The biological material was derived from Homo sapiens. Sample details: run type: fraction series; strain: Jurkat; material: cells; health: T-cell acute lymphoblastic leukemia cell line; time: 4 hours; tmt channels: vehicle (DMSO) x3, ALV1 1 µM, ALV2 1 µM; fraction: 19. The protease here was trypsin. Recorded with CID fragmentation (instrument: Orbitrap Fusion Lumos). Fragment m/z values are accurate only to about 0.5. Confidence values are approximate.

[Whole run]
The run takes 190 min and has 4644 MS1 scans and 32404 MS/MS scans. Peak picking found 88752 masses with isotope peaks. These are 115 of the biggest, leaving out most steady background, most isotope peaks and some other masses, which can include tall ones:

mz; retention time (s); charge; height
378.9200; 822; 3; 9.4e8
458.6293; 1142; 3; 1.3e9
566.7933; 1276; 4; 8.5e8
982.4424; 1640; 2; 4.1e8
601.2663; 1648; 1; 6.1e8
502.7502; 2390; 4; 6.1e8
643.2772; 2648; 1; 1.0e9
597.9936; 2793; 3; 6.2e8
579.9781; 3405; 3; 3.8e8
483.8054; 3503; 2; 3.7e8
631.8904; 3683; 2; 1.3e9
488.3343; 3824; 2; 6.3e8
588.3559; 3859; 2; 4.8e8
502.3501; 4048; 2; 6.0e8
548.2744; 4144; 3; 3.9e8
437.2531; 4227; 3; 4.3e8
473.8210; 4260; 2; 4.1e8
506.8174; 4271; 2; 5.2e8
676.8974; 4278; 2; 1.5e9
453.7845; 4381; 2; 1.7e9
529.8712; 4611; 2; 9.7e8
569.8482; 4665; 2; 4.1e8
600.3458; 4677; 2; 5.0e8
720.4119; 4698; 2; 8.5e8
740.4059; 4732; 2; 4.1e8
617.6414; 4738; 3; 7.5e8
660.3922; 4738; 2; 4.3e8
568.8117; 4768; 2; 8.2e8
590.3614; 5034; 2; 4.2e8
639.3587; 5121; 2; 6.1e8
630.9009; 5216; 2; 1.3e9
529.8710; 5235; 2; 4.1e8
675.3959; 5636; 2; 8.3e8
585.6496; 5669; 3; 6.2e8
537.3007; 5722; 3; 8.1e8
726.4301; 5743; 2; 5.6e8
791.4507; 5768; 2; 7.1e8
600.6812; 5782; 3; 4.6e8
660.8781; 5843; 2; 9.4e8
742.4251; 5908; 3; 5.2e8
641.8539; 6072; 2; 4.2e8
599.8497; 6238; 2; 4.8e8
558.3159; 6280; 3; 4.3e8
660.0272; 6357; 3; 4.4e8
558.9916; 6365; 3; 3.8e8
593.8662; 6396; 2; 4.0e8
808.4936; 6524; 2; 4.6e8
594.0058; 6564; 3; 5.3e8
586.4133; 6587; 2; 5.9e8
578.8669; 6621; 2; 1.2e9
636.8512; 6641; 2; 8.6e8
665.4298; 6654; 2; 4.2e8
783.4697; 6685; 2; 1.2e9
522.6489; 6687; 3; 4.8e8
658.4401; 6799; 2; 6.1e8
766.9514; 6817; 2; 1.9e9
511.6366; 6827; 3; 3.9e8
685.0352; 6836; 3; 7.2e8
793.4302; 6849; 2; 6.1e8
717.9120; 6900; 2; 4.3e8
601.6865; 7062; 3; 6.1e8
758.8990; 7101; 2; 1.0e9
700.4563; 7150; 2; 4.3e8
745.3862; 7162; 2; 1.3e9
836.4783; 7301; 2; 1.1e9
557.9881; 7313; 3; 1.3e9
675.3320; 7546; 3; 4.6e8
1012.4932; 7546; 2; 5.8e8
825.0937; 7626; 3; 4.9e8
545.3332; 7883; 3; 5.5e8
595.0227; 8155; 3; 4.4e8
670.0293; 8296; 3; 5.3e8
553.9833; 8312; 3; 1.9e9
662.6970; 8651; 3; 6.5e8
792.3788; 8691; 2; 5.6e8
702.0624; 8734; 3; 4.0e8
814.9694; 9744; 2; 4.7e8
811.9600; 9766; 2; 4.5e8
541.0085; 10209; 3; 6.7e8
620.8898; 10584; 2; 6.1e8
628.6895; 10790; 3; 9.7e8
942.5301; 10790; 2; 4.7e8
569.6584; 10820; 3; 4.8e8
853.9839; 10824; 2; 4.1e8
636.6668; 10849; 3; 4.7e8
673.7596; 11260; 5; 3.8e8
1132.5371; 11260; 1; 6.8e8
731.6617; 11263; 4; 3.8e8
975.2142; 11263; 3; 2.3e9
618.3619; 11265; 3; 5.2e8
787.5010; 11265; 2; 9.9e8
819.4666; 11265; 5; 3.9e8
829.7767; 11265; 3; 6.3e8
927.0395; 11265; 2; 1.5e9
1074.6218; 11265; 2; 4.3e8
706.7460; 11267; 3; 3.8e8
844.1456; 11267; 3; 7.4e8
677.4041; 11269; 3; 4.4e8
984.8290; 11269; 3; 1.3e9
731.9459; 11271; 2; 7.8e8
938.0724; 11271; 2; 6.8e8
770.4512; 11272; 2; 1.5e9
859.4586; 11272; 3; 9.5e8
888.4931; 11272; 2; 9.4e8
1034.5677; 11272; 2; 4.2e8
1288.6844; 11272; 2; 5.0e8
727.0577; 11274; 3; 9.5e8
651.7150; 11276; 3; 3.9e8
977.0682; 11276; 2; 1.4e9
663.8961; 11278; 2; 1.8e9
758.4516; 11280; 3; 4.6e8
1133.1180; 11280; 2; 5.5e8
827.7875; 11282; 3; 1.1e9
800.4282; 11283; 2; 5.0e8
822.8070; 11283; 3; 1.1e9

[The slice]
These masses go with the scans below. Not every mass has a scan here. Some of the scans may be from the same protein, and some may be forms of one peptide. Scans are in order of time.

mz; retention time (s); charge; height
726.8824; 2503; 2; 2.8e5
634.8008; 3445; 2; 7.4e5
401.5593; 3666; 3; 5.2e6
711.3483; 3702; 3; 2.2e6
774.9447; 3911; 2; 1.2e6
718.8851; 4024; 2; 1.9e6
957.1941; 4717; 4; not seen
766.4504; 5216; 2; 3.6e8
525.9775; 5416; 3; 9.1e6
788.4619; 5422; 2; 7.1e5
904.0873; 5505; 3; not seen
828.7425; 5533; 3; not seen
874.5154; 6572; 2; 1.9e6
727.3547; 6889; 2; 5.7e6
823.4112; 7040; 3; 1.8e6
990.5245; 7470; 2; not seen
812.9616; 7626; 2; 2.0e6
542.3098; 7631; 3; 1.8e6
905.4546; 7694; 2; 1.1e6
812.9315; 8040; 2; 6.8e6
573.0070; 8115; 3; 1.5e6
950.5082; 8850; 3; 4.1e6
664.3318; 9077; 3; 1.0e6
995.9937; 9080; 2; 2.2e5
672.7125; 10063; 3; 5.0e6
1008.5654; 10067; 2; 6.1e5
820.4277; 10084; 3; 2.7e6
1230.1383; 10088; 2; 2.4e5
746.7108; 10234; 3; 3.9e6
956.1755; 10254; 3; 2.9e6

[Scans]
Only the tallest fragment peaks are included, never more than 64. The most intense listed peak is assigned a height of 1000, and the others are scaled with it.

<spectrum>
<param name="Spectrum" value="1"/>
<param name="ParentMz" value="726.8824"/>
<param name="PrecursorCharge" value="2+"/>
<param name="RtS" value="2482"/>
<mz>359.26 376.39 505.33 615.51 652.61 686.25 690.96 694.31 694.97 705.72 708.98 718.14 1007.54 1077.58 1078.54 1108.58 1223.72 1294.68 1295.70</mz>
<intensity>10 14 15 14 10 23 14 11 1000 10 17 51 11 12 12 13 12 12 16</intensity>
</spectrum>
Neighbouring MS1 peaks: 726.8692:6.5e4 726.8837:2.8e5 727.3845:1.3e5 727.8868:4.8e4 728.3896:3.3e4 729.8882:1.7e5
Identified fragments: {"376.39": "y1 +K[TMT6plex]", "718.14": "parent-H2O++"}
Top hit: [TMT6plex]-EQQWM[Oxidation]EK[TMT6plex]
Probability: 0.90
From: OTU domain-containing protein 3 (OTUD3, Q5T2D3)

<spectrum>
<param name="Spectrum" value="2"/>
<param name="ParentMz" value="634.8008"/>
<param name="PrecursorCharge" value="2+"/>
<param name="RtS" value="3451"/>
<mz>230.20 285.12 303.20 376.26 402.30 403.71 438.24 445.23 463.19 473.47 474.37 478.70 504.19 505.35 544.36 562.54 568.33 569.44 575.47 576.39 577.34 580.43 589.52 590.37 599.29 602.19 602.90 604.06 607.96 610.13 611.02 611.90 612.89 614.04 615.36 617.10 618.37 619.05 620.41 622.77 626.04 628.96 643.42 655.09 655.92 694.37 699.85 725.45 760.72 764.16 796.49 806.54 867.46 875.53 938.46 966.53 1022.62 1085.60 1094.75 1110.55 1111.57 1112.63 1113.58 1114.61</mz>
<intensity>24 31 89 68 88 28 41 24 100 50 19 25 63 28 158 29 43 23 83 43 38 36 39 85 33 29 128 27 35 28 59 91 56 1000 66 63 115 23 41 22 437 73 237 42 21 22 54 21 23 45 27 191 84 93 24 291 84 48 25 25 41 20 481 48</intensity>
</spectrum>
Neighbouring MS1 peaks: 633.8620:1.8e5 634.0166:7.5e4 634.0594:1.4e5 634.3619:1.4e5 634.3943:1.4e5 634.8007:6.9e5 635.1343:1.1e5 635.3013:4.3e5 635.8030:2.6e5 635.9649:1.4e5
Identified fragments: {"303.20": "y2 +FH", "463.19": "y3 +C[Carbamidomethyl]", "725.45": "y5 +VY", "796.49": "y6 +A", "867.46": "y7 +A", "402.30": "b2 +[TMT6plex]-GD", "544.36": "b4 +AA", "643.42": "b5 +V", "806.54": "b6 +Y", "966.53": "b7 +C[Carbamidomethyl]", "1113.58": "b8 +F", "285.12": "y2-H2O", "1085.60": "a8", "626.04": "parent-H2O++", "1114.61": "b8 M+1"}
Top hit: [TMT6plex]-GDAAVYC[Carbamidomethyl]FH
Probability: 0.99
From: Kelch repeat and BTB domain-containing protein 11 (KBTBD11, O94819)

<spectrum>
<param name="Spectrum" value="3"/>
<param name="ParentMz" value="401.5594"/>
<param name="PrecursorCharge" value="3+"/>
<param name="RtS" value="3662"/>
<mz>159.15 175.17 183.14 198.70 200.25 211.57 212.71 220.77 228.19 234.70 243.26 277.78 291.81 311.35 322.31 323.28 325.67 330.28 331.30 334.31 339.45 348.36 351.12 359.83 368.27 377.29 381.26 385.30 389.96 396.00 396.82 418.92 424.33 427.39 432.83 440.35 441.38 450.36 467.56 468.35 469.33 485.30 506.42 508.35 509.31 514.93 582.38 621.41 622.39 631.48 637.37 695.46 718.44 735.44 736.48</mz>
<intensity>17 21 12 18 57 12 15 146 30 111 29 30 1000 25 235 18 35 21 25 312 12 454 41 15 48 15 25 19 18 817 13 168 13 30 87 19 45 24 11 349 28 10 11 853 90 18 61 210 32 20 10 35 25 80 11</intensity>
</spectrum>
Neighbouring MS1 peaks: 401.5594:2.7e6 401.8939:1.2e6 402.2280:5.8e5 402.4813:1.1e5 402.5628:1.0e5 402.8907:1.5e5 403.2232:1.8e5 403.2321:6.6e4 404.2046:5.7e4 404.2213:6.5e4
Identified fragments: {"175.17": "y1 +R", "322.31": "y2 +F", "508.35": "y3 +W", "621.41": "y4 +L", "311.35": "y4++", "735.44": "y5 +N", "368.27": "y5++", "331.30": "b1 +[TMT6plex]-T", "468.35": "b2 +H", "234.70": "b2++", "582.38": "b3 +N", "695.46": "b4 +L", "348.36": "b4++", "441.38": "b5++ +W", "718.44": "y5-NH3", "450.36": "b2-H2O", "291.81": "b3++ or y6+++", "396.00": "parent-H2O+++", "469.33": "b2 M+1", "509.31": "y3 M+1", "622.39": "y4 M+1", "736.48": "y5 M+1"}
Top hit: [TMT6plex]-THNLWFR
Probability: 0.99
From: Transformation/transcription domain-associated protein (TRRAP, Q9Y4A5)

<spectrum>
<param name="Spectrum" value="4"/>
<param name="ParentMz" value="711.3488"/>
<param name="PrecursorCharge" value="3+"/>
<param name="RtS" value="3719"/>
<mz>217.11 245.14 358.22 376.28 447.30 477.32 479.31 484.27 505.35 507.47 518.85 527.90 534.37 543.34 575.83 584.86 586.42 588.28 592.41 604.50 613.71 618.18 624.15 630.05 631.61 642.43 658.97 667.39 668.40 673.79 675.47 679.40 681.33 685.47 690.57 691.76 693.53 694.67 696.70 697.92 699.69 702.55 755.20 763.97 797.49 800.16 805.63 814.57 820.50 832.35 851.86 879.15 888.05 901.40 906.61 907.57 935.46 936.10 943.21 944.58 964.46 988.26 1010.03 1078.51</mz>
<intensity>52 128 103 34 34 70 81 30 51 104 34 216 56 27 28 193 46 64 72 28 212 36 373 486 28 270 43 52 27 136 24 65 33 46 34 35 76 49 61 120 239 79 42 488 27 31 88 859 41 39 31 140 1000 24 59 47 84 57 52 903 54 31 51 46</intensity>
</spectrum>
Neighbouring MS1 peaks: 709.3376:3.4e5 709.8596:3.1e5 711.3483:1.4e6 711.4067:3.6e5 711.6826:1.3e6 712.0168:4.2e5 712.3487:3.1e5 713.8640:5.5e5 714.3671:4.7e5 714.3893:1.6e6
Identified fragments: {"376.28": "y1 +K[TMT6plex]", "447.30": "y2 +A", "534.37": "y3 +S", "820.50": "y6 +GND", "479.31": "y7++ +H", "527.90": "y8++ +P", "584.86": "y9++ +N", "642.43": "y10++ +D", "763.97": "y12++ +NE", "814.57": "y13++ +T", "888.05": "y14++ +F", "944.58": "y15++ +L", "630.05": "y15+++", "1010.03": "y16++ +M", "673.79": "y16+++", "245.14": "b2 +IM", "358.22": "b3 +L", "505.35": "b4 +F", "964.46": "b8", "1078.51": "b9 +N", "685.47": "b12++ +PHG", "697.92": "y11-H2O++", "805.63": "y13-H2O++", "935.46": "y15-H2O++", "624.15": "y15-H2O+++", "832.35": "b7-NH3", "217.11": "a2", "879.15": "b16++ or y14-H2O++"}
Top hit: IMLFTNEDNPHGNDSAK[TMT6plex]
Probability: 0.99
From: X-ray repair cross-complementing protein 6 (XRCC6, P12956)

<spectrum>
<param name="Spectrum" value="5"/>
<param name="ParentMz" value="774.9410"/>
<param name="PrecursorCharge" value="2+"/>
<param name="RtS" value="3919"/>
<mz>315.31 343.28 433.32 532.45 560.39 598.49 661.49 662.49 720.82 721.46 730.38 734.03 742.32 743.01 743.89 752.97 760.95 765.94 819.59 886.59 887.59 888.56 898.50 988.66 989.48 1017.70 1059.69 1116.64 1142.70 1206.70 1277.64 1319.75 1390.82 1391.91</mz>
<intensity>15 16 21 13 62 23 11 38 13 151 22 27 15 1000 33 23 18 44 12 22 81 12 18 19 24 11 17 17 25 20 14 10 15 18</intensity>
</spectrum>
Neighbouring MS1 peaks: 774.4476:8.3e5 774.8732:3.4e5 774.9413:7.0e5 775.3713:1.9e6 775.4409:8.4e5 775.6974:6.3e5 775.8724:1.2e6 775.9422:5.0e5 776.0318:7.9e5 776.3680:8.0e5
Identified fragments: {"433.32": "y2 +GK[TMT6plex]", "532.45": "y3 +V", "661.49": "y4 +Q[Deamidated]", "887.59": "y6 +PE", "343.28": "b1 +[TMT6plex]-I", "662.49": "b4 +M[Oxidation]AT", "1116.64": "b8", "315.31": "a1", "765.94": "parent-H2O++"}
Top hit: [TMT6plex]-IM[Oxidation]ATPEQ[Deamidated]VGK[TMT6plex]
Probability: 0.90
From: X-ray repair cross-complementing protein 6 (XRCC6, P12956)

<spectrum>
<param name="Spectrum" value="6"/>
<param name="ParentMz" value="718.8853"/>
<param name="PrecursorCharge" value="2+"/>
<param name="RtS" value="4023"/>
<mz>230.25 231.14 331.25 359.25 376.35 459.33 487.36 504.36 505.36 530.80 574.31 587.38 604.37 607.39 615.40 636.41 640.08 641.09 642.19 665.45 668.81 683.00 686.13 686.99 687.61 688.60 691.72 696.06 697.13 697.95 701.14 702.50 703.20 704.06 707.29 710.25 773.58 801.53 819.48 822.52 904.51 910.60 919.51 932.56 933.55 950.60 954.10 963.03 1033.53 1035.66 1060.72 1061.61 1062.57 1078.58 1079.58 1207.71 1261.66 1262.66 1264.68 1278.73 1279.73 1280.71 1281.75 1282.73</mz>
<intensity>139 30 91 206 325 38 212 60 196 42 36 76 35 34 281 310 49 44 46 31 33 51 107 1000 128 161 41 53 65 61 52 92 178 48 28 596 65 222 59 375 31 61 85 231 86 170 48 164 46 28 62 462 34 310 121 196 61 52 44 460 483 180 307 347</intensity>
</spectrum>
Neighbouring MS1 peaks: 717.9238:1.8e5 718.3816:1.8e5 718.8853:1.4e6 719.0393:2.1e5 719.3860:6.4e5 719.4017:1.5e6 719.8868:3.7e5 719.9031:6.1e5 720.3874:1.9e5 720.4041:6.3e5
Identified fragments: {"376.35": "y1 +K[TMT6plex]", "505.36": "y2 +E", "636.41": "y3 +M", "822.52": "y4 +W", "950.60": "y5 +Q", "1078.58": "y6 +Q", "359.25": "b1 +[TMT6plex]-E", "487.36": "b2 +Q", "615.40": "b3 +Q", "801.53": "b4 +W", "932.56": "b5 +M", "1061.61": "b6 +E", "1060.72": "y6-H2O", "331.25": "a1", "459.33": "a2", "587.38": "a3", "773.58": "a4", "904.51": "a5", "1033.53": "a6", "710.25": "parent-H2O++", "1062.57": "b6 M+1", "1079.58": "y6 M+1"}
Top hit: [TMT6plex]-EQQWMEK[TMT6plex]
Probability: 0.98
From: OTU domain-containing protein 3 (OTUD3, Q5T2D3)

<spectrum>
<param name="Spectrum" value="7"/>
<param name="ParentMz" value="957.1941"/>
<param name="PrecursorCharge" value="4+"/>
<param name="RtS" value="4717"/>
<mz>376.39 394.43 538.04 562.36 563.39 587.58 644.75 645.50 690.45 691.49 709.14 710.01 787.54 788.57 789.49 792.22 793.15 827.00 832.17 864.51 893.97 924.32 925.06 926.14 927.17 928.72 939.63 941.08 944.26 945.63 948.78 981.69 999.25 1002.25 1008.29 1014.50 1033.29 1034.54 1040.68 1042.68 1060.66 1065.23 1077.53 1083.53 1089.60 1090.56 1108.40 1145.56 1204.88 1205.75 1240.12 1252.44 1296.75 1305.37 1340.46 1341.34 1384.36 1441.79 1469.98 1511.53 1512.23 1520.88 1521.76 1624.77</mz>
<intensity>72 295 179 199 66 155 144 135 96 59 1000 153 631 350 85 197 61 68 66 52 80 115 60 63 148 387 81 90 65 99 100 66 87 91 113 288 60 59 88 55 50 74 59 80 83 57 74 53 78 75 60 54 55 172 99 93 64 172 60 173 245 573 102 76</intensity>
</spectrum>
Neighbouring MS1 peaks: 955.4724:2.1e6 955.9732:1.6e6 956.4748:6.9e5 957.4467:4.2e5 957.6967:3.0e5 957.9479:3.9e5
Identified fragments: {"376.39": "y1 +K[TMT6plex]", "562.36": "y3 +GE", "690.45": "y4 +Q", "787.54": "y5 +P", "394.43": "y5++", "945.63": "y7 +GT", "1060.66": "y8 +D", "981.69": "y17++", "538.04": "b7++", "587.58": "b8++ +V", "709.14": "b10++ +DQ", "1204.88": "b19++", "1340.46": "b22++ +SIA", "1469.98": "b25++ +SDG", "1042.68": "y8-H2O", "1108.40": "y20-H3PO4++", "792.22": "b12-H3PO4++", "1511.53": "b26-H2O++", "928.72": "y7-NH3 or b24-H3PO4+++", "563.39": "y3 M+1", "788.57": "y5 M+1"}
Top hit: [TMT6plex]-REESPMDVDQPS[Phospho]PSAQDTQSIASDGTPQGEK[TMT6plex]
Probability: 0.55
Lower-ranked matches: [TMT6plex]-REESPMDVDQPSPSAQDTQSIAS[Phospho]DGTPQGEK[TMT6plex] (0.15); [TMT6plex]-REESPMDVDQPSPS[Phospho]AQDTQSIASDGTPQGEK[TMT6plex] (0.10); [TMT6plex]-REESPMDVDQPSPSAQDTQS[Phospho]IASDGTPQGEK[TMT6plex] (0.10)
Positional isomers that this scan does not fully resolve.
From: E3 ubiquitin-protein ligase HUWE1 (HUWE1, Q7Z6Z7)

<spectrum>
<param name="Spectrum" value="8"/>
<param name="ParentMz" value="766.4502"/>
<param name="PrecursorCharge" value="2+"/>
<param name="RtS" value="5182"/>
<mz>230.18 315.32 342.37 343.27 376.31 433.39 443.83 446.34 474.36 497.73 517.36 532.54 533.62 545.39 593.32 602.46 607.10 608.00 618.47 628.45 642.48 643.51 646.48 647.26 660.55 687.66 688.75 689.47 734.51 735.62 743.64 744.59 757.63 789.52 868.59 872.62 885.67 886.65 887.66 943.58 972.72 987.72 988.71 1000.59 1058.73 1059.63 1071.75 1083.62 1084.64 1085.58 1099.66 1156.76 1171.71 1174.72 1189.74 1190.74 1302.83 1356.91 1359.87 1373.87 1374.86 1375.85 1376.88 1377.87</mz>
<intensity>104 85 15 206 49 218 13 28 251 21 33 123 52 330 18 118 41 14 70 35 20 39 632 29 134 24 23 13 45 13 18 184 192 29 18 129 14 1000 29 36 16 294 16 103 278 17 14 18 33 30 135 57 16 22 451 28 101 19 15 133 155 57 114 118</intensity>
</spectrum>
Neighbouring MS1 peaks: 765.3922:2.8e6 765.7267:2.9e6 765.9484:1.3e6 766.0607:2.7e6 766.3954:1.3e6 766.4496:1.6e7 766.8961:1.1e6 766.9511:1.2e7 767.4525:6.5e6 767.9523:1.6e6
Compared with scan 5, this peptide measures about 16.98 Da lighter. Shared peaks include scan 5's b1, y2 and y3. Shifted by that mass: that scan's b8 to 1099.66.
Identified fragments: {"376.31": "y1 +K[TMT6plex]", "433.39": "y2 +G", "532.54": "y3 +V", "660.55": "y4 +Q", "789.52": "y5 +E", "886.65": "y6 +P", "987.72": "y7 +T", "1058.73": "y8 +A", "1189.74": "y9 +M", "343.27": "b1 +[TMT6plex]-I", "474.36": "b2 +M", "545.39": "b3 +A", "646.48": "b4 +T", "872.62": "b6 +PE", "1000.59": "b7 +Q", "1099.66": "b8 +V", "1156.76": "b9 +G", "642.48": "y4-H2O", "643.51": "y4-NH3", "868.59": "y6-H2O", "1171.71": "y9-H2O", "628.45": "b4-H2O", "315.32": "a1", "446.34": "a2", "517.36": "a3", "618.47": "a4", "757.63": "parent-H2O++", "533.62": "y3 M+1", "887.66": "y6 M+1", "988.71": "y7 M+1", "1059.63": "y8 M+1", "1190.74": "y9 M+1"}
Top hit: [TMT6plex]-IMATPEQVGK[TMT6plex]
Probability: 0.99
From: X-ray repair cross-complementing protein 6 (XRCC6, P12956)

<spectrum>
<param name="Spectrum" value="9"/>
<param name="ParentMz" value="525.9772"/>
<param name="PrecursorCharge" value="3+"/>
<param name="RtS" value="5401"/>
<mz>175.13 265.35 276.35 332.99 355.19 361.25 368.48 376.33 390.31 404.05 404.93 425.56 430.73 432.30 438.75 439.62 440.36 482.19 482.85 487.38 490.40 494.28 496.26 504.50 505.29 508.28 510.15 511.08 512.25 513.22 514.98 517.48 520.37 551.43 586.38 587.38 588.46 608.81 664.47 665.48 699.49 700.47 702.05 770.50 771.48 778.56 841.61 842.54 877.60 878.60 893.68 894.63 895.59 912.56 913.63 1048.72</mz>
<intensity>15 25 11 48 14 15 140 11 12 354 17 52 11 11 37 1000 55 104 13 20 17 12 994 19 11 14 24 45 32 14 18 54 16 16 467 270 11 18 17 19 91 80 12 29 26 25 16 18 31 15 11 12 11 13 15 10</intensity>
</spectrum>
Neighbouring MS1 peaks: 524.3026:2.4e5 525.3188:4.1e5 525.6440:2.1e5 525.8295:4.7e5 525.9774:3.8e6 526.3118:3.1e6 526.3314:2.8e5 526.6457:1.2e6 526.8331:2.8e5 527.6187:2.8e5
Identified fragments: {"265.35": "y5++", "586.38": "y6 +G", "699.49": "y7 +L", "770.50": "y8 +A", "332.99": "b4++", "368.48": "b5++ +A", "404.05": "b6++ +A", "877.60": "b7 +A", "439.62": "b7++", "496.26": "b8++ +L", "778.56": "a6", "878.60": "b7 M+1"}
Top hit: [TMT6plex]-AHLLAAALGPAGER
Probability: 0.99
From: Kelch repeat and BTB domain-containing protein 11 (KBTBD11, O94819)

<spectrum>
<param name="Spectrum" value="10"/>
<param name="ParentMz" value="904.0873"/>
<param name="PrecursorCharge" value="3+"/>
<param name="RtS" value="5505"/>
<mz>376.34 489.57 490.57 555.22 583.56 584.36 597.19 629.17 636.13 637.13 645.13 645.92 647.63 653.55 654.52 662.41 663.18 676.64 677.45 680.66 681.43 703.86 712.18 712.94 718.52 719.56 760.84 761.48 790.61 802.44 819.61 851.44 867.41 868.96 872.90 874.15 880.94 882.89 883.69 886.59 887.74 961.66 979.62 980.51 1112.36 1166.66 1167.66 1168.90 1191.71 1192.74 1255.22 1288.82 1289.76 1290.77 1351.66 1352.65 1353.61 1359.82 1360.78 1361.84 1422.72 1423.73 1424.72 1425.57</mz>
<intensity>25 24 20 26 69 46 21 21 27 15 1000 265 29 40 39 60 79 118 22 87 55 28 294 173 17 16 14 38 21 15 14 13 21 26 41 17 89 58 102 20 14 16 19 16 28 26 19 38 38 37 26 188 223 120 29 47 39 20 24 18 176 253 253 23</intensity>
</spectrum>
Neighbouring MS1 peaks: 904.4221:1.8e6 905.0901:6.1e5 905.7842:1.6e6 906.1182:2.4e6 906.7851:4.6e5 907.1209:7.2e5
Identified fragments: {"376.34": "y1 +K[TMT6plex]", "1191.71": "y8", "1288.82": "y9 +P", "645.13": "y9++", "680.66": "y10++ +A", "1351.66": "b8", "676.64": "b8++", "1422.72": "b9 +A", "712.18": "b9++", "662.41": "a3"}
Top hit: [TMT6plex]-HC[Carbamidomethyl]YC[Carbamidomethyl]EEGWAPPDC[Carbamidomethyl]TTQLK[TMT6plex]
Probability: 0.99
From: Disintegrin and metalloproteinase domain-containing protein 15 (ADAM15, Q13444)

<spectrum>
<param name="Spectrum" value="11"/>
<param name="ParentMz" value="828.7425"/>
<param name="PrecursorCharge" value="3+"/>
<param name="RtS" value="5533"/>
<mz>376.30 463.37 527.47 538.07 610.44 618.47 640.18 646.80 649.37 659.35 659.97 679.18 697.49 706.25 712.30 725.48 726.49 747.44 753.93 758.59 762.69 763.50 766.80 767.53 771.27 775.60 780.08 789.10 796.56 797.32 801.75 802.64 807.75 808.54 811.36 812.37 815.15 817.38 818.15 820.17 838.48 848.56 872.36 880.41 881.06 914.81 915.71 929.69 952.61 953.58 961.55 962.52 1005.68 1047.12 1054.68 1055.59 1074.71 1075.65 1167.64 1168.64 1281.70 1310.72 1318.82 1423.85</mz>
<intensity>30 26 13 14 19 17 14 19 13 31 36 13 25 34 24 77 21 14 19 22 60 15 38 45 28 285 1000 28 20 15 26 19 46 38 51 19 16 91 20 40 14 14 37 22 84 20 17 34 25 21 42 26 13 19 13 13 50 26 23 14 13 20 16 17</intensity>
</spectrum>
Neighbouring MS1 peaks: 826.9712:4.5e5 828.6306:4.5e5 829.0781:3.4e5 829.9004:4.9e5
Identified fragments: {"376.30": "y1 +K[TMT6plex]", "463.37": "y2 +S", "725.48": "y4 +DM[Oxidation]", "952.61": "y6 +NL", "1167.64": "y8 +NT", "762.69": "y11++ +LNE", "961.55": "b7", "1074.71": "b8 +L", "659.35": "b10++ +NE", "880.41": "b14++", "726.49": "y4 M+1", "962.52": "b7 M+1", "1075.65": "b8 M+1", "1168.64": "y8 M+1"}
Top hit: [TMT6plex]-NAADC[Carbamidomethyl]SILNENTNLDM[Oxidation]SK[TMT6plex]
Probability: 0.90
From: Zinc finger protein 407 (ZNF407, Q9C0G0)

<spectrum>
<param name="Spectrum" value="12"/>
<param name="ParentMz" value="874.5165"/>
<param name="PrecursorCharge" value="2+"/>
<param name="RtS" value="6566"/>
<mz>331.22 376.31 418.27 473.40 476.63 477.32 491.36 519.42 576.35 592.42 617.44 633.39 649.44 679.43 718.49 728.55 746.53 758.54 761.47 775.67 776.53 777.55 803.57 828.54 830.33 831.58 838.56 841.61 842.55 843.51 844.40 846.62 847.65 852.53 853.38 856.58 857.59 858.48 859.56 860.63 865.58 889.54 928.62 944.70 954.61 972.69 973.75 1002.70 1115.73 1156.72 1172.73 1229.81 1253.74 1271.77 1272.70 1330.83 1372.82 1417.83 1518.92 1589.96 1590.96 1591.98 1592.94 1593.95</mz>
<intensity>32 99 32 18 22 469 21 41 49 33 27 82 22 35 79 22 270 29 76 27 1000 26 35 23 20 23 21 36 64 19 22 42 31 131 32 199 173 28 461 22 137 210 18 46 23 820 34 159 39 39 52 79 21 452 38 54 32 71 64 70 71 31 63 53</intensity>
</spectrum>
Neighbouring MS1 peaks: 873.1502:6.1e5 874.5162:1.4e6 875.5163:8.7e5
Identified fragments: {"376.31": "y1 +K[TMT6plex]", "477.32": "y2 +T", "592.42": "y3 +D", "679.43": "y4 +S", "776.53": "y5 +P", "889.54": "y6 +L", "1002.70": "y7 +L", "1115.73": "y8 +L", "1172.73": "y9 +G", "1229.81": "y10 +G", "1330.83": "y11 +T", "1417.83": "y12 +S", "331.22": "b1 +[TMT6plex]-T", "418.27": "b2 +S", "519.42": "b3 +T", "576.35": "b4 +G", "633.39": "b5 +G", "746.53": "b6 +L", "859.56": "b7 +L", "972.69": "b8 +L", "1156.72": "b10 +PS", "1271.77": "b11 +D", "1372.82": "b12 +T", "758.54": "y5-H2O", "728.55": "b6-H2O", "841.61": "b7-H2O", "954.61": "b8-H2O", "1253.74": "b11-H2O", "491.36": "a3", "718.49": "a6", "831.58": "a7", "944.70": "a8", "865.58": "parent-H2O++", "777.55": "y5 M+1", "860.63": "b7 M+1", "973.75": "b8 M+1", "1272.70": "b11 M+1"}
Top hit: [TMT6plex]-TSTGGLLLPSDTK[TMT6plex]
Probability: 0.99
From: X-ray repair cross-complementing protein 6 (XRCC6, P12956)

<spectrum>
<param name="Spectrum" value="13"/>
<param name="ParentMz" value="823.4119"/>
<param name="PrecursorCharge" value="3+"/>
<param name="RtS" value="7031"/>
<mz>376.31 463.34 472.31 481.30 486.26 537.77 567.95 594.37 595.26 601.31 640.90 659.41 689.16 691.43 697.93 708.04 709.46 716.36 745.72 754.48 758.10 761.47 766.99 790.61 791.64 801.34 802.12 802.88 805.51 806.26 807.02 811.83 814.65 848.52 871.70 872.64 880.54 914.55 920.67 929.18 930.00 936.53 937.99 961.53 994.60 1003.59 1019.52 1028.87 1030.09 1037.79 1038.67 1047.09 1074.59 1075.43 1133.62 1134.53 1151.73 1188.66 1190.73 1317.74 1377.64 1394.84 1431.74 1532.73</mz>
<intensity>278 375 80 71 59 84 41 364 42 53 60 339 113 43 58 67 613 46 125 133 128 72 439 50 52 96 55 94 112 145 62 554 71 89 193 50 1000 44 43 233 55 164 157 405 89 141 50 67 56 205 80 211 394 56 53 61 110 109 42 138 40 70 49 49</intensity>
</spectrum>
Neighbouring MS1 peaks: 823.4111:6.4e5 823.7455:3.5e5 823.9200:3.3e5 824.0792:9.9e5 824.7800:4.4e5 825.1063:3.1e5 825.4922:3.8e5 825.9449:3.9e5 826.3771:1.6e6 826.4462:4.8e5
Compared with scan 11, the neutral mass is about 15.99 Da lighter. The peaks in common include that scan's b7, b8, b10++, b14++, y1 and y2. Shifted by that mass, divided by the ion's charge: that scan's y4 to 709.46, y6 to 936.53, y8 to 1151.73, y11++ to 754.48.
Identified fragments: {"376.31": "y1 +K[TMT6plex]", "463.34": "y2 +S", "594.37": "y3 +M", "709.46": "y4 +D", "936.53": "y6 +NL", "1151.73": "y8 +NT", "640.90": "y9++ +E", "1394.84": "y10 +N", "697.93": "y10++", "754.48": "y11++ +L", "486.26": "b3 +[TMT6plex]-NAA", "601.31": "b4 +D", "761.47": "b5 +C[Carbamidomethyl]", "848.52": "b6 +S", "961.53": "b7 +I", "1074.59": "b8 +L", "1188.66": "b9 +N", "1317.74": "b10 +E", "659.41": "b10++", "1431.74": "b11 +N", "716.36": "b11++", "1532.73": "b12 +T", "766.99": "b12++", "880.54": "b14++ +NL", "937.99": "b15++ +D", "1003.59": "b16++ +M", "1047.09": "b17++ +S", "691.43": "y4-H2O", "805.51": "y5-NH3", "1133.62": "y8-H2O", "1134.53": "y8-NH3", "758.10": "b12-H2O++", "871.70": "b14-H2O++", "929.18": "b15-H2O++", "994.60": "b16-H2O++", "1037.79": "y7 or b17-H2O++", "595.26": "y3 M+1", "1075.43": "b8 M+1"}
Top hit: [TMT6plex]-NAADC[Carbamidomethyl]SILNENTNLDMSK[TMT6plex]
Probability: 0.99
From: Zinc finger protein 407 (ZNF407, Q9C0G0)

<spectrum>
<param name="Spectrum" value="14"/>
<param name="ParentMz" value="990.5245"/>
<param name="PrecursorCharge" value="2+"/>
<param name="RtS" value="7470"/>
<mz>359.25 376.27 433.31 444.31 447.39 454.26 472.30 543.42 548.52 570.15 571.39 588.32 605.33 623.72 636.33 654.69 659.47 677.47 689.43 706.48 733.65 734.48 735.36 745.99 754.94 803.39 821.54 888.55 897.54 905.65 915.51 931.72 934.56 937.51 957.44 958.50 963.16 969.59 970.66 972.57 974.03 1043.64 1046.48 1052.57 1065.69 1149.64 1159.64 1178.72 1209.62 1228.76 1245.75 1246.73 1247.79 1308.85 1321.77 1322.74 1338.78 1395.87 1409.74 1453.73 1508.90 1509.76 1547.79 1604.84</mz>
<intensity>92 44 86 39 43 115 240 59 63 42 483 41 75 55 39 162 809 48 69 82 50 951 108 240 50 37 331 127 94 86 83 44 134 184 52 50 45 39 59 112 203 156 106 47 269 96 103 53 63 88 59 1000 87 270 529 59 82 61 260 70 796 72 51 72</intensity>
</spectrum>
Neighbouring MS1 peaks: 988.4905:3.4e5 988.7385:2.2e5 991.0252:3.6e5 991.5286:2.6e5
Identified fragments: {"376.27": "y1 +K[TMT6plex]", "433.31": "y2 +G", "659.47": "y4 +PE", "937.51": "y6 +YN[Deamidated]", "1052.57": "y7 +D", "1149.64": "y8 +P", "1246.73": "y9 +P", "1409.74": "y10 +Y", "1508.90": "y11 +V", "754.94": "y11++", "359.25": "b1 +[TMT6plex]-E", "472.30": "b2 +L", "571.39": "b3 +V", "734.48": "b4 +Y", "1043.64": "b7 +PPD", "1321.77": "b9 +YN[Deamidated]", "1547.79": "b11 +PE", "1228.76": "y9-H2O", "745.99": "y11-H2O++", "454.26": "b2-H2O", "444.31": "a2", "543.42": "a3", "706.48": "a4", "1178.72": "a8", "735.36": "b4 M+1", "1247.79": "y9 M+1", "1322.74": "b9 M+1", "1509.76": "y11 M+1"}
Top hit: [TMT6plex]-ELVYPPDYN[Deamidated]PEGK[TMT6plex]
Probability: 0.98
From: X-ray repair cross-complementing protein 6 (XRCC6, P12956)

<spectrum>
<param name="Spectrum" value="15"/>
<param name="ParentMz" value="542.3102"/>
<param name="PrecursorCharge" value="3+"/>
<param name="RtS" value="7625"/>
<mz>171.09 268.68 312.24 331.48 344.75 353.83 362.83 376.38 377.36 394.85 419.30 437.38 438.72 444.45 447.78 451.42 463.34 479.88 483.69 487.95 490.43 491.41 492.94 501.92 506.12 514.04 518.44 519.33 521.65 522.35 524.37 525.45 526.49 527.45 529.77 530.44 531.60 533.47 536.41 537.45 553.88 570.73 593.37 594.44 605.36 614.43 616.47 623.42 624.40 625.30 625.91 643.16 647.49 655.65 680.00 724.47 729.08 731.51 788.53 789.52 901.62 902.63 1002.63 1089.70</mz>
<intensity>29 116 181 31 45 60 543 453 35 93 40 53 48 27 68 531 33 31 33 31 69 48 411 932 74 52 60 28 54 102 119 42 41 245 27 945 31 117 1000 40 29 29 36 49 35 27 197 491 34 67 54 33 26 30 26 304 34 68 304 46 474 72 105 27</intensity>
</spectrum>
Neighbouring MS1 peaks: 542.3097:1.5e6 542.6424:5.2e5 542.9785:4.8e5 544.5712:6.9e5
Identified fragments: {"376.38": "y1 +K[TMT6plex]", "536.41": "y2 +C[Carbamidomethyl]", "268.68": "y2++", "623.42": "y3 +S", "312.24": "y3++", "724.47": "y4 +T", "362.83": "y4++", "419.30": "y5++ +I", "447.78": "y6++ +G", "444.45": "b2 +[TMT6plex]-TI", "731.51": "b4 +TW", "788.53": "b5 +G", "394.85": "b5++", "901.62": "b6 +I", "451.42": "b6++", "1002.63": "b7 +T", "501.92": "b7++", "1089.70": "b8 +S", "605.36": "y3-H2O", "527.45": "b3-H2O", "492.94": "b7-H2O++", "616.47": "b9-H2O++", "377.36": "y1 M+1", "537.45": "y2 M+1", "624.40": "y3 M+1", "789.52": "b5 M+1", "902.63": "b6 M+1"}
Top hit: [TMT6plex]-TITWGITSC[Carbamidomethyl]K[TMT6plex]
Probability: 0.99
From: Transformation/transcription domain-associated protein (TRRAP, Q9Y4A5)

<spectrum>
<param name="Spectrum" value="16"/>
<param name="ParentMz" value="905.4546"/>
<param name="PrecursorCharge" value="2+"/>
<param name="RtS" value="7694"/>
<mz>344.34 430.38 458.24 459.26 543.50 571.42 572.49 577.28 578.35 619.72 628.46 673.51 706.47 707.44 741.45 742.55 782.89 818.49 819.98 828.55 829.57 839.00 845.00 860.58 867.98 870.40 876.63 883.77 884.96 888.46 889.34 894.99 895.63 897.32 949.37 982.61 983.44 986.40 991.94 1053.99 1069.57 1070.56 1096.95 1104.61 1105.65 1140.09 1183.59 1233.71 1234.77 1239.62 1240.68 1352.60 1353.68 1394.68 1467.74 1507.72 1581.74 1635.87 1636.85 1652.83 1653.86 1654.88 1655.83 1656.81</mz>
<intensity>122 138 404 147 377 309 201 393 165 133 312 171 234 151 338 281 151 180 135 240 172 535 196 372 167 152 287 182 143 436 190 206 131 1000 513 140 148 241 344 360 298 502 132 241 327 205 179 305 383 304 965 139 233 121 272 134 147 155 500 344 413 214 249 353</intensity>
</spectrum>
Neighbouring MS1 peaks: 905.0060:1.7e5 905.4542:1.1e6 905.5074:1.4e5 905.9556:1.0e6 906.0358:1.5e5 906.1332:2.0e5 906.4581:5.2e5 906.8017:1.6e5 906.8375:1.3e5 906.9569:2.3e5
Identified fragments: {"577.28": "y4", "706.47": "y5 +E", "982.61": "y7 +FE", "1069.57": "y8 +S", "1239.62": "y10 +GL", "1352.60": "y11 +I", "344.34": "b1 +[TMT6plex]-N", "458.24": "b2 +N", "571.42": "b3 +I", "628.46": "b4 +G", "741.45": "b5 +L", "828.55": "b6 +S", "1104.61": "b8 +FE", "1233.71": "b9 +E", "1635.87": "b12 +C[Carbamidomethyl]IE", "430.38": "a2", "543.50": "a3", "897.32": "parent-NH3++", "459.26": "b2 M+1", "578.35": "y4 M+1"}
Top hit: [TMT6plex]-NNIGLSFEEC[Carbamidomethyl]IER
Probability: 0.99
From: Zinc finger protein 407 (ZNF407, Q9C0G0)

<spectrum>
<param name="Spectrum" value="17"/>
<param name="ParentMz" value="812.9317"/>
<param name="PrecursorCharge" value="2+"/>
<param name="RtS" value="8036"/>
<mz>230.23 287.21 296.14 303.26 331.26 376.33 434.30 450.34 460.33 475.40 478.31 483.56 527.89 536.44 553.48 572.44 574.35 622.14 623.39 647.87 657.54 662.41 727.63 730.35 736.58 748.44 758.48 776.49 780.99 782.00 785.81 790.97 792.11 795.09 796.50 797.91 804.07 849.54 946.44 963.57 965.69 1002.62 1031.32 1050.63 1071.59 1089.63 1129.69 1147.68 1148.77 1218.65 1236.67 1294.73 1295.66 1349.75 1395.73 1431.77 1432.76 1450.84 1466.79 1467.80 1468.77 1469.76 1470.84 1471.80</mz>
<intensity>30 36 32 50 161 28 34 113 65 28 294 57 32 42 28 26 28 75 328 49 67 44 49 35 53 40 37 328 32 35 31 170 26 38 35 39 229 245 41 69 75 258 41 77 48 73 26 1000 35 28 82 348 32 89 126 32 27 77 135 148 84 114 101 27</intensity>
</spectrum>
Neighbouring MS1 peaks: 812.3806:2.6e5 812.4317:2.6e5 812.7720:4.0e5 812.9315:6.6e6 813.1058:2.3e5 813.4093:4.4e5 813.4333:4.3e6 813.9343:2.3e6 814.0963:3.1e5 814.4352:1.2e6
Identified fragments: {"536.44": "y4", "623.39": "y5 +S", "849.54": "y7 +PE", "963.57": "y8 +N", "1050.63": "y9 +S", "1147.68": "y10 +P", "574.35": "y10++", "1294.73": "y11 +F", "647.87": "y11++", "331.26": "b1 +[TMT6plex]-T", "478.31": "b2 +F", "662.41": "b4 +PS", "776.49": "b5 +N", "1002.62": "b7 +PE", "1089.63": "b8 +S", "1236.67": "b9 +F", "1349.75": "b10 +I", "1450.84": "b11 +T", "946.44": "y8-NH3", "1129.69": "y10-H2O", "460.33": "b2-H2O", "758.48": "b5-H2O", "1071.59": "b8-H2O", "1218.65": "b9-H2O", "303.26": "a1", "450.34": "a2", "748.44": "a5", "804.07": "parent-H2O++", "1148.77": "y10 M+1", "1295.66": "y11 M+1"}
Top hit: [TMT6plex]-TFPSNPESFITR
Probability: 0.99
From: Nuclear receptor coactivator 3 (NCOA3, Q9Y6Q9)

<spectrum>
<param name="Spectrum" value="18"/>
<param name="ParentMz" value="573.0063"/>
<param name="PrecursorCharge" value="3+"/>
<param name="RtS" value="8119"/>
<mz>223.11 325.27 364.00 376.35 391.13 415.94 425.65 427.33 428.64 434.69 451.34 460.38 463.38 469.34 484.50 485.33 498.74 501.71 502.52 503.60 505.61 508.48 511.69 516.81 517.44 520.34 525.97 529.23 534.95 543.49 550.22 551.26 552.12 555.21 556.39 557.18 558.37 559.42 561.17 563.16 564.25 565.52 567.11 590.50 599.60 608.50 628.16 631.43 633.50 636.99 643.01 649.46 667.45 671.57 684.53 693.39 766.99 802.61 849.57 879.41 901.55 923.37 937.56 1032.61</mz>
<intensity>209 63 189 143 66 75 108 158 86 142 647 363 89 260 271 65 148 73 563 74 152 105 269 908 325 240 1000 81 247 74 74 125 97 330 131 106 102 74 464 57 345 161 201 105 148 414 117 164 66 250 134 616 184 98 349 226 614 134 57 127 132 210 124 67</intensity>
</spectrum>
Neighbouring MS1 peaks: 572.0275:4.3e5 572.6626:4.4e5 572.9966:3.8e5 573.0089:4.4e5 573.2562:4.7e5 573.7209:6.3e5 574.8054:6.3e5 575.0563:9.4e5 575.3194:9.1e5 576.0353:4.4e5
Identified fragments: -
Top hit: none found

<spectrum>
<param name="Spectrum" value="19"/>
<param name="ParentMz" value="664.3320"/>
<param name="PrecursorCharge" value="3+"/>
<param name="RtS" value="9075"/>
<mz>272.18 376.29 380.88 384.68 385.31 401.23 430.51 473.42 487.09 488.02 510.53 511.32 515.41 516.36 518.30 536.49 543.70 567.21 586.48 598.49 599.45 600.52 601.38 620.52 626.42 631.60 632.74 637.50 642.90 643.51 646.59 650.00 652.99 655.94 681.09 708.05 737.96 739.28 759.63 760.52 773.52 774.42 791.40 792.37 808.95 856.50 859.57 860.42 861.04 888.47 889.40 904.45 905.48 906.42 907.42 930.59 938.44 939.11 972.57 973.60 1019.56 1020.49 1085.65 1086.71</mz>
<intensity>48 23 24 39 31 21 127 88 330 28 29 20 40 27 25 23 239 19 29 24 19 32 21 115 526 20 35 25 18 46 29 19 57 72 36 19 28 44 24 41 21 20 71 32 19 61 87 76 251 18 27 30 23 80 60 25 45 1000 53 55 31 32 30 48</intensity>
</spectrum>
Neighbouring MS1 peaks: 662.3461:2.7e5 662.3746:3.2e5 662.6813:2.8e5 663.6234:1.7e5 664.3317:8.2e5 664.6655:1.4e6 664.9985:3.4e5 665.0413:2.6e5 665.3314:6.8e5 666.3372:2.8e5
Identified fragments: {"272.18": "y2 +RP", "401.23": "y3 +E", "515.41": "y4 +N", "791.40": "y6 +EM[Oxidation]", "906.42": "y7 +D", "1019.56": "y8 +I", "510.53": "y8++", "600.52": "b4", "760.52": "b5 +C[Carbamidomethyl]", "859.57": "b6 +V", "430.51": "b6++", "972.57": "b7 +L", "487.09": "b7++", "1085.65": "b8 +I", "543.70": "b8++", "792.37": "y6 M+1", "907.42": "y7 M+1"}
Top hit: [TMT6plex]-DAALC[Carbamidomethyl]VLIDEM[Oxidation]NERP
Probability: 0.99
From: Mediator of RNA polymerase II transcription subunit 7 (MED7, O43513)

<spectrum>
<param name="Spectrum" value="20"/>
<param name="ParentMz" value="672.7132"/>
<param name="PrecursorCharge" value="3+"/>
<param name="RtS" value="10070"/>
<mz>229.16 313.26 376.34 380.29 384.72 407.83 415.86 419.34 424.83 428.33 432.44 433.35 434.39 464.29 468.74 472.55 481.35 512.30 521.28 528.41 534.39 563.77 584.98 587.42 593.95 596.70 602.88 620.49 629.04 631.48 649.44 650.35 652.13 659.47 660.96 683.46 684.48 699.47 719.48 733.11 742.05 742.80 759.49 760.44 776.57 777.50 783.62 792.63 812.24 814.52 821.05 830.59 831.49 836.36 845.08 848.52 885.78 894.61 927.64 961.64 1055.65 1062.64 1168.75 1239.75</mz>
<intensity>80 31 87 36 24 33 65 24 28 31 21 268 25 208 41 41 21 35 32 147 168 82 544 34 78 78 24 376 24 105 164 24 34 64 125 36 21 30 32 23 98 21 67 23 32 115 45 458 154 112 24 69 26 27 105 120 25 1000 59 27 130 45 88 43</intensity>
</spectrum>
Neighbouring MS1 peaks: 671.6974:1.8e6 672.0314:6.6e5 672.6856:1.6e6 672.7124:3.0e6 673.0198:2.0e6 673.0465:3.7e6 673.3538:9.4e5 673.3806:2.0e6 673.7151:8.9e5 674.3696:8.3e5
Identified fragments: {"376.34": "y1 +K[TMT6plex]", "433.35": "y2 +G", "534.39": "y3 +T", "649.44": "y4 +D", "777.50": "y5 +Q", "848.52": "y6 +A", "424.83": "y6++", "961.64": "y7 +I", "481.35": "y7++", "683.46": "b4", "814.52": "b5 +M", "927.64": "b6 +L", "464.29": "b6++", "1055.65": "b7 +Q", "528.41": "b7++", "1168.75": "b8 +I", "584.98": "b8++", "1239.75": "b9 +A", "620.49": "b9++", "742.05": "b11++ +QD", "792.63": "b12++ +T", "821.05": "b13++ +G", "631.48": "y4-H2O", "759.49": "y5-H2O", "830.59": "y6-H2O", "812.24": "b13-H2O++", "434.39": "y2 M+1", "650.35": "y4 M+1"}
Top hit: [TMT6plex]-LNPEMLQIAQDTGK[TMT6plex]
Probability: 0.99
From: Transformation/transcription domain-associated protein (TRRAP, Q9Y4A5)

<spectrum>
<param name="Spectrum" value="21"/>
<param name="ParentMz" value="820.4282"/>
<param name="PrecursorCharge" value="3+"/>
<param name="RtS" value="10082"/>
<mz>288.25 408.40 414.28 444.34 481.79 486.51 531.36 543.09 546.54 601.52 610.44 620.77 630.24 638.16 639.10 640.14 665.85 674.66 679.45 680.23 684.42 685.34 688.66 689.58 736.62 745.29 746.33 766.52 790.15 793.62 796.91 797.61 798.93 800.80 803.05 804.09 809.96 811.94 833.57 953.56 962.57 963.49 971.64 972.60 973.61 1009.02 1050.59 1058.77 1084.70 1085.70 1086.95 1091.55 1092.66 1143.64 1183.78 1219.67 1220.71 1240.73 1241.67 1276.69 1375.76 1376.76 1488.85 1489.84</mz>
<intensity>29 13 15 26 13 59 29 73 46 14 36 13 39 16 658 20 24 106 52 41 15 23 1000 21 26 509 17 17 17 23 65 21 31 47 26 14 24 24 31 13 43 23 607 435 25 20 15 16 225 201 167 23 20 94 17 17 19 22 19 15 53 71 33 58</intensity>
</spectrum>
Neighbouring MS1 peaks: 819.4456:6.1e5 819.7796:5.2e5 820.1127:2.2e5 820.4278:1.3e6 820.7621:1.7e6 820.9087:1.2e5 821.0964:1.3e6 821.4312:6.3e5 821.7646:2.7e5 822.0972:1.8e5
Identified fragments: {"288.25": "y2 +IR", "444.34": "y4 +GV", "531.36": "y5 +S", "971.64": "y9", "486.51": "y9++", "1084.70": "y10 +L", "543.09": "y10++", "1183.78": "y11 +V", "1240.73": "y12 +G", "833.57": "b6", "962.57": "b7 +E", "1091.55": "b8 +E", "1219.67": "b9 +Q", "1276.69": "b10 +G", "639.10": "b10++", "1375.76": "b11 +V", "688.66": "b11++", "1488.85": "b12 +L", "745.29": "b12++", "793.62": "b13++ +P", "1086.95": "b19++", "679.45": "b11-H2O++", "963.49": "b7 M+1", "972.60": "y9 M+1", "1092.66": "b8 M+1", "1241.67": "y12 M+1"}
Top hit: [TMT6plex]-ALSC[Carbamidomethyl]TAEEQGVLPDDLSGVIR
Probability: 0.99
From: Guanine nucleotide-binding protein G(i) subunit alpha-2 (GNAI2, P04899)

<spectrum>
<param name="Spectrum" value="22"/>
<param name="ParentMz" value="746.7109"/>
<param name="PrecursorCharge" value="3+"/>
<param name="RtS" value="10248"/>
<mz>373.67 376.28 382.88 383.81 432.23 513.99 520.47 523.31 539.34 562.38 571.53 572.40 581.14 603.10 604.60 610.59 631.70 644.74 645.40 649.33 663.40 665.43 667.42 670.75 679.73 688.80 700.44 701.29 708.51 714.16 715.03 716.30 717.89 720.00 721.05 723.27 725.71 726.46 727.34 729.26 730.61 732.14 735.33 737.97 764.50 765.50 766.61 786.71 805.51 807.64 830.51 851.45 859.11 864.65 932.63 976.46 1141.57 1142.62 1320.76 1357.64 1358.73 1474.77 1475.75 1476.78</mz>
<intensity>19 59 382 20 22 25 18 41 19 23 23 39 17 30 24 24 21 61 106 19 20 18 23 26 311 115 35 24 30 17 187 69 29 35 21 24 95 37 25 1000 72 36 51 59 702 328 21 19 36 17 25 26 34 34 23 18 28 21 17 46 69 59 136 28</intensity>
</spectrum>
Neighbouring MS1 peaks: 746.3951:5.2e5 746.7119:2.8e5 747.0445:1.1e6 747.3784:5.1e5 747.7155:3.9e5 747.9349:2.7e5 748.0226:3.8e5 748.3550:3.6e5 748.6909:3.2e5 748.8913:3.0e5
Identified fragments: {"376.28": "y1 +K[TMT6plex]", "523.31": "y2 +M[Oxidation]", "667.42": "y4 +GS", "562.38": "b3 +[TMT6plex]-GQF", "663.40": "b4 +T", "1141.57": "b8", "571.53": "b8++", "688.80": "b10++ +FS", "1357.64": "b10-H2O", "851.45": "a6", "382.88": "y5++ or b5++", "764.50": "y5 or b5", "1142.62": "b8 M+1"}
Top hit: [TMT6plex]-GQFTTDFDFSVPGSM[Oxidation]K[TMT6plex]
Probability: 0.99
From: Transformation/transcription domain-associated protein (TRRAP, Q9Y4A5)

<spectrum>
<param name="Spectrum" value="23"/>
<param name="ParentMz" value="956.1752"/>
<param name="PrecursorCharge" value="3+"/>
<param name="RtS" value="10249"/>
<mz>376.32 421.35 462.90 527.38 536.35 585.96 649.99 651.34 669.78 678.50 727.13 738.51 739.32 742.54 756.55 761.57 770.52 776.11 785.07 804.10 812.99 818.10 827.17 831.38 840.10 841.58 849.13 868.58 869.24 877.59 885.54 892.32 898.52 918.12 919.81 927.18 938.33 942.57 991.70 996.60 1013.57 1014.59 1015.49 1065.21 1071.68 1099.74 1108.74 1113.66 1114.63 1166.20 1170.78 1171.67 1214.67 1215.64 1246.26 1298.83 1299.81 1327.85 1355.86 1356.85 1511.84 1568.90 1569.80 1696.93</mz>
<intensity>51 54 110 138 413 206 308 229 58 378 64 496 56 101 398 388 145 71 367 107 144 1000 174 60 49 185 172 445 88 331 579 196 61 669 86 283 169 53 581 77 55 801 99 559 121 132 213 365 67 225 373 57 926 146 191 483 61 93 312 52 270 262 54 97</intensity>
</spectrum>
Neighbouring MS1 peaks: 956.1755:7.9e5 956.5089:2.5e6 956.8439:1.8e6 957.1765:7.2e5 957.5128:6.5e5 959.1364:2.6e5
Identified fragments: {"376.32": "y1 +K[TMT6plex]", "536.35": "y2 +C[Carbamidomethyl]", "651.34": "y3 +D", "738.51": "y4 +S", "885.54": "y5 +F", "1014.59": "y6 +E", "1113.66": "y7 +V", "1214.67": "y8 +T", "1327.85": "y9 +I", "1511.84": "y11 +PS", "756.55": "y11++", "1568.90": "y12 +G", "785.07": "y12++", "1696.93": "y13 +Q", "849.13": "y13++", "898.52": "y14++ +V", "1013.57": "y16++ +TE", "742.54": "b4", "841.58": "b5 +V", "421.35": "b5++", "942.57": "b6 +T", "1071.68": "b7 +E", "1170.78": "b8 +V", "585.96": "b8++", "1298.83": "b9 +Q", "649.99": "b9++", "1355.86": "b10 +G", "678.50": "b10++", "727.13": "b11++ +P", "770.52": "b12++ +S", "827.17": "b13++ +I", "877.59": "b14++ +T", "927.18": "b15++ +V", "991.70": "b16++ +E", "1065.21": "b17++ +F", "1108.74": "b18++ +S", "1166.20": "b19++ +D", "1246.26": "b20++ +C[Carbamidomethyl]", "996.60": "y6-H2O", "776.11": "y12-H2O++", "840.10": "y13-H2O++", "462.90": "b6-H2O++", "761.57": "b12-H2O++", "818.10": "b13-H2O++", "918.12": "b15-H2O++", "1099.74": "b18-H2O++", "868.58": "b14-H2O++ or y5-NH3", "739.32": "y4 M+1", "1015.49": "y6 M+1", "1114.63": "y7 M+1", "1171.67": "b8 M+1", "1215.64": "y8 M+1", "1299.81": "b9 M+1", "1356.85": "b10 M+1", "1569.80": "y12 M+1"}
Top hit: [TMT6plex]-LHYVVTEVQGPSITVEFSDC[Carbamidomethyl]K[TMT6plex]
Probability: 0.99
From: Transformation/transcription domain-associated protein (TRRAP, Q9Y4A5)

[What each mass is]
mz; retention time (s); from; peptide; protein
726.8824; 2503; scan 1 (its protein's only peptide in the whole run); [TMT6plex]-EQQWM[Oxidation]EK[TMT6plex]; OTUD3 (rests on one peptide)
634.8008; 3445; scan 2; [TMT6plex]-GDAAVYC[Carbamidomethyl]FH; KBTBD11
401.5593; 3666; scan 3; [TMT6plex]-THNLWFR; TRRAP
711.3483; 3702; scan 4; IMLFTNEDNPHGNDSAK[TMT6plex]; XRCC6
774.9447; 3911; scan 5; [TMT6plex]-IM[Oxidation]ATPEQ[Deamidated]VGK[TMT6plex]; XRCC6
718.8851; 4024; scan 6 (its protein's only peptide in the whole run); [TMT6plex]-EQQWMEK[TMT6plex]; OTUD3 (rests on one peptide)
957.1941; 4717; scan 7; [TMT6plex]-REESPMDVDQPS[Phospho]PSAQDTQSIASDGTPQGEK[TMT6plex] (site uncertain); HUWE1
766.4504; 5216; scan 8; [TMT6plex]-IMATPEQVGK[TMT6plex]; XRCC6
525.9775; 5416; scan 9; [TMT6plex]-AHLLAAALGPAGER; KBTBD11
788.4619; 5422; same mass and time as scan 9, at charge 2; [TMT6plex]-AHLLAAALGPAGER; KBTBD11
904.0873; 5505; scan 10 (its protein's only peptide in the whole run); [TMT6plex]-HC[Carbamidomethyl]YC[Carbamidomethyl]EEGWAPPDC[Carbamidomethyl]TTQLK[TMT6plex]; ADAM15 (rests on one peptide)
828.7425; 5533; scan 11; [TMT6plex]-NAADC[Carbamidomethyl]SILNENTNLDM[Oxidation]SK[TMT6plex]; ZNF407
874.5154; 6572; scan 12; [TMT6plex]-TSTGGLLLPSDTK[TMT6plex]; XRCC6
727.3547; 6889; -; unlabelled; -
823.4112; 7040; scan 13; [TMT6plex]-NAADC[Carbamidomethyl]SILNENTNLDMSK[TMT6plex]; ZNF407
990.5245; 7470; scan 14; [TMT6plex]-ELVYPPDYN[Deamidated]PEGK[TMT6plex]; XRCC6
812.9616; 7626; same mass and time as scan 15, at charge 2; [TMT6plex]-TITWGITSC[Carbamidomethyl]K[TMT6plex]; TRRAP
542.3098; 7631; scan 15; [TMT6plex]-TITWGITSC[Carbamidomethyl]K[TMT6plex]; TRRAP
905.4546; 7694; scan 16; [TMT6plex]-NNIGLSFEEC[Carbamidomethyl]IER; ZNF407
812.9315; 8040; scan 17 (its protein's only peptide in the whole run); [TMT6plex]-TFPSNPESFITR; NCOA3 (rests on one peptide)
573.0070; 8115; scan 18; unlabelled; -
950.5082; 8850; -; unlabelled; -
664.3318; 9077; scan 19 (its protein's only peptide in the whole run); [TMT6plex]-DAALC[Carbamidomethyl]VLIDEM[Oxidation]NERP; MED7 (rests on one peptide)
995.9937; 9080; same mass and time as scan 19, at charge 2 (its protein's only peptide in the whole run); [TMT6plex]-DAALC[Carbamidomethyl]VLIDEM[Oxidation]NERP; MED7 (rests on one peptide)
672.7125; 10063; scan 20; [TMT6plex]-LNPEMLQIAQDTGK[TMT6plex]; TRRAP
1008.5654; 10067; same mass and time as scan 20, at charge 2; [TMT6plex]-LNPEMLQIAQDTGK[TMT6plex]; TRRAP
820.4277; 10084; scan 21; [TMT6plex]-ALSC[Carbamidomethyl]TAEEQGVLPDDLSGVIR; GNAI2
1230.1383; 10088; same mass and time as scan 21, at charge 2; [TMT6plex]-ALSC[Carbamidomethyl]TAEEQGVLPDDLSGVIR; GNAI2
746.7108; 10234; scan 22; [TMT6plex]-GQFTTDFDFSVPGSM[Oxidation]K[TMT6plex]; TRRAP
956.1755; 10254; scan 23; [TMT6plex]-LHYVVTEVQGPSITVEFSDC[Carbamidomethyl]K[TMT6plex]; TRRAP

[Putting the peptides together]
- Scans 2 and 9: 2 peptides of Kelch repeat and BTB domain-containing protein 11 (KBTBD11, O94819). These scans cover residues 294-307 and 323-331 of its 623 residues.
- Scans 3, 15, 20, 22 and 23: 5 peptides of Transformation/transcription domain-associated protein (TRRAP, Q9Y4A5). These scans cover residues 559-568, 912-932, 2699-2705, 3418-3433 and 3691-3704 of its 3859 residues.
- Scans 4, 5, 8, 12 and 14: 4 peptides of X-ray repair cross-complementing protein 6 (XRCC6, P12956). These scans cover residues 166-182, 305-317, 452-461 and 527-539 of its 609 residues.
- Scans 11, 13 and 16: 2 peptides of Zinc finger protein 407 (ZNF407, Q9C0G0). These scans cover residues 765-777 and 1123-1140 of its 2248 residues.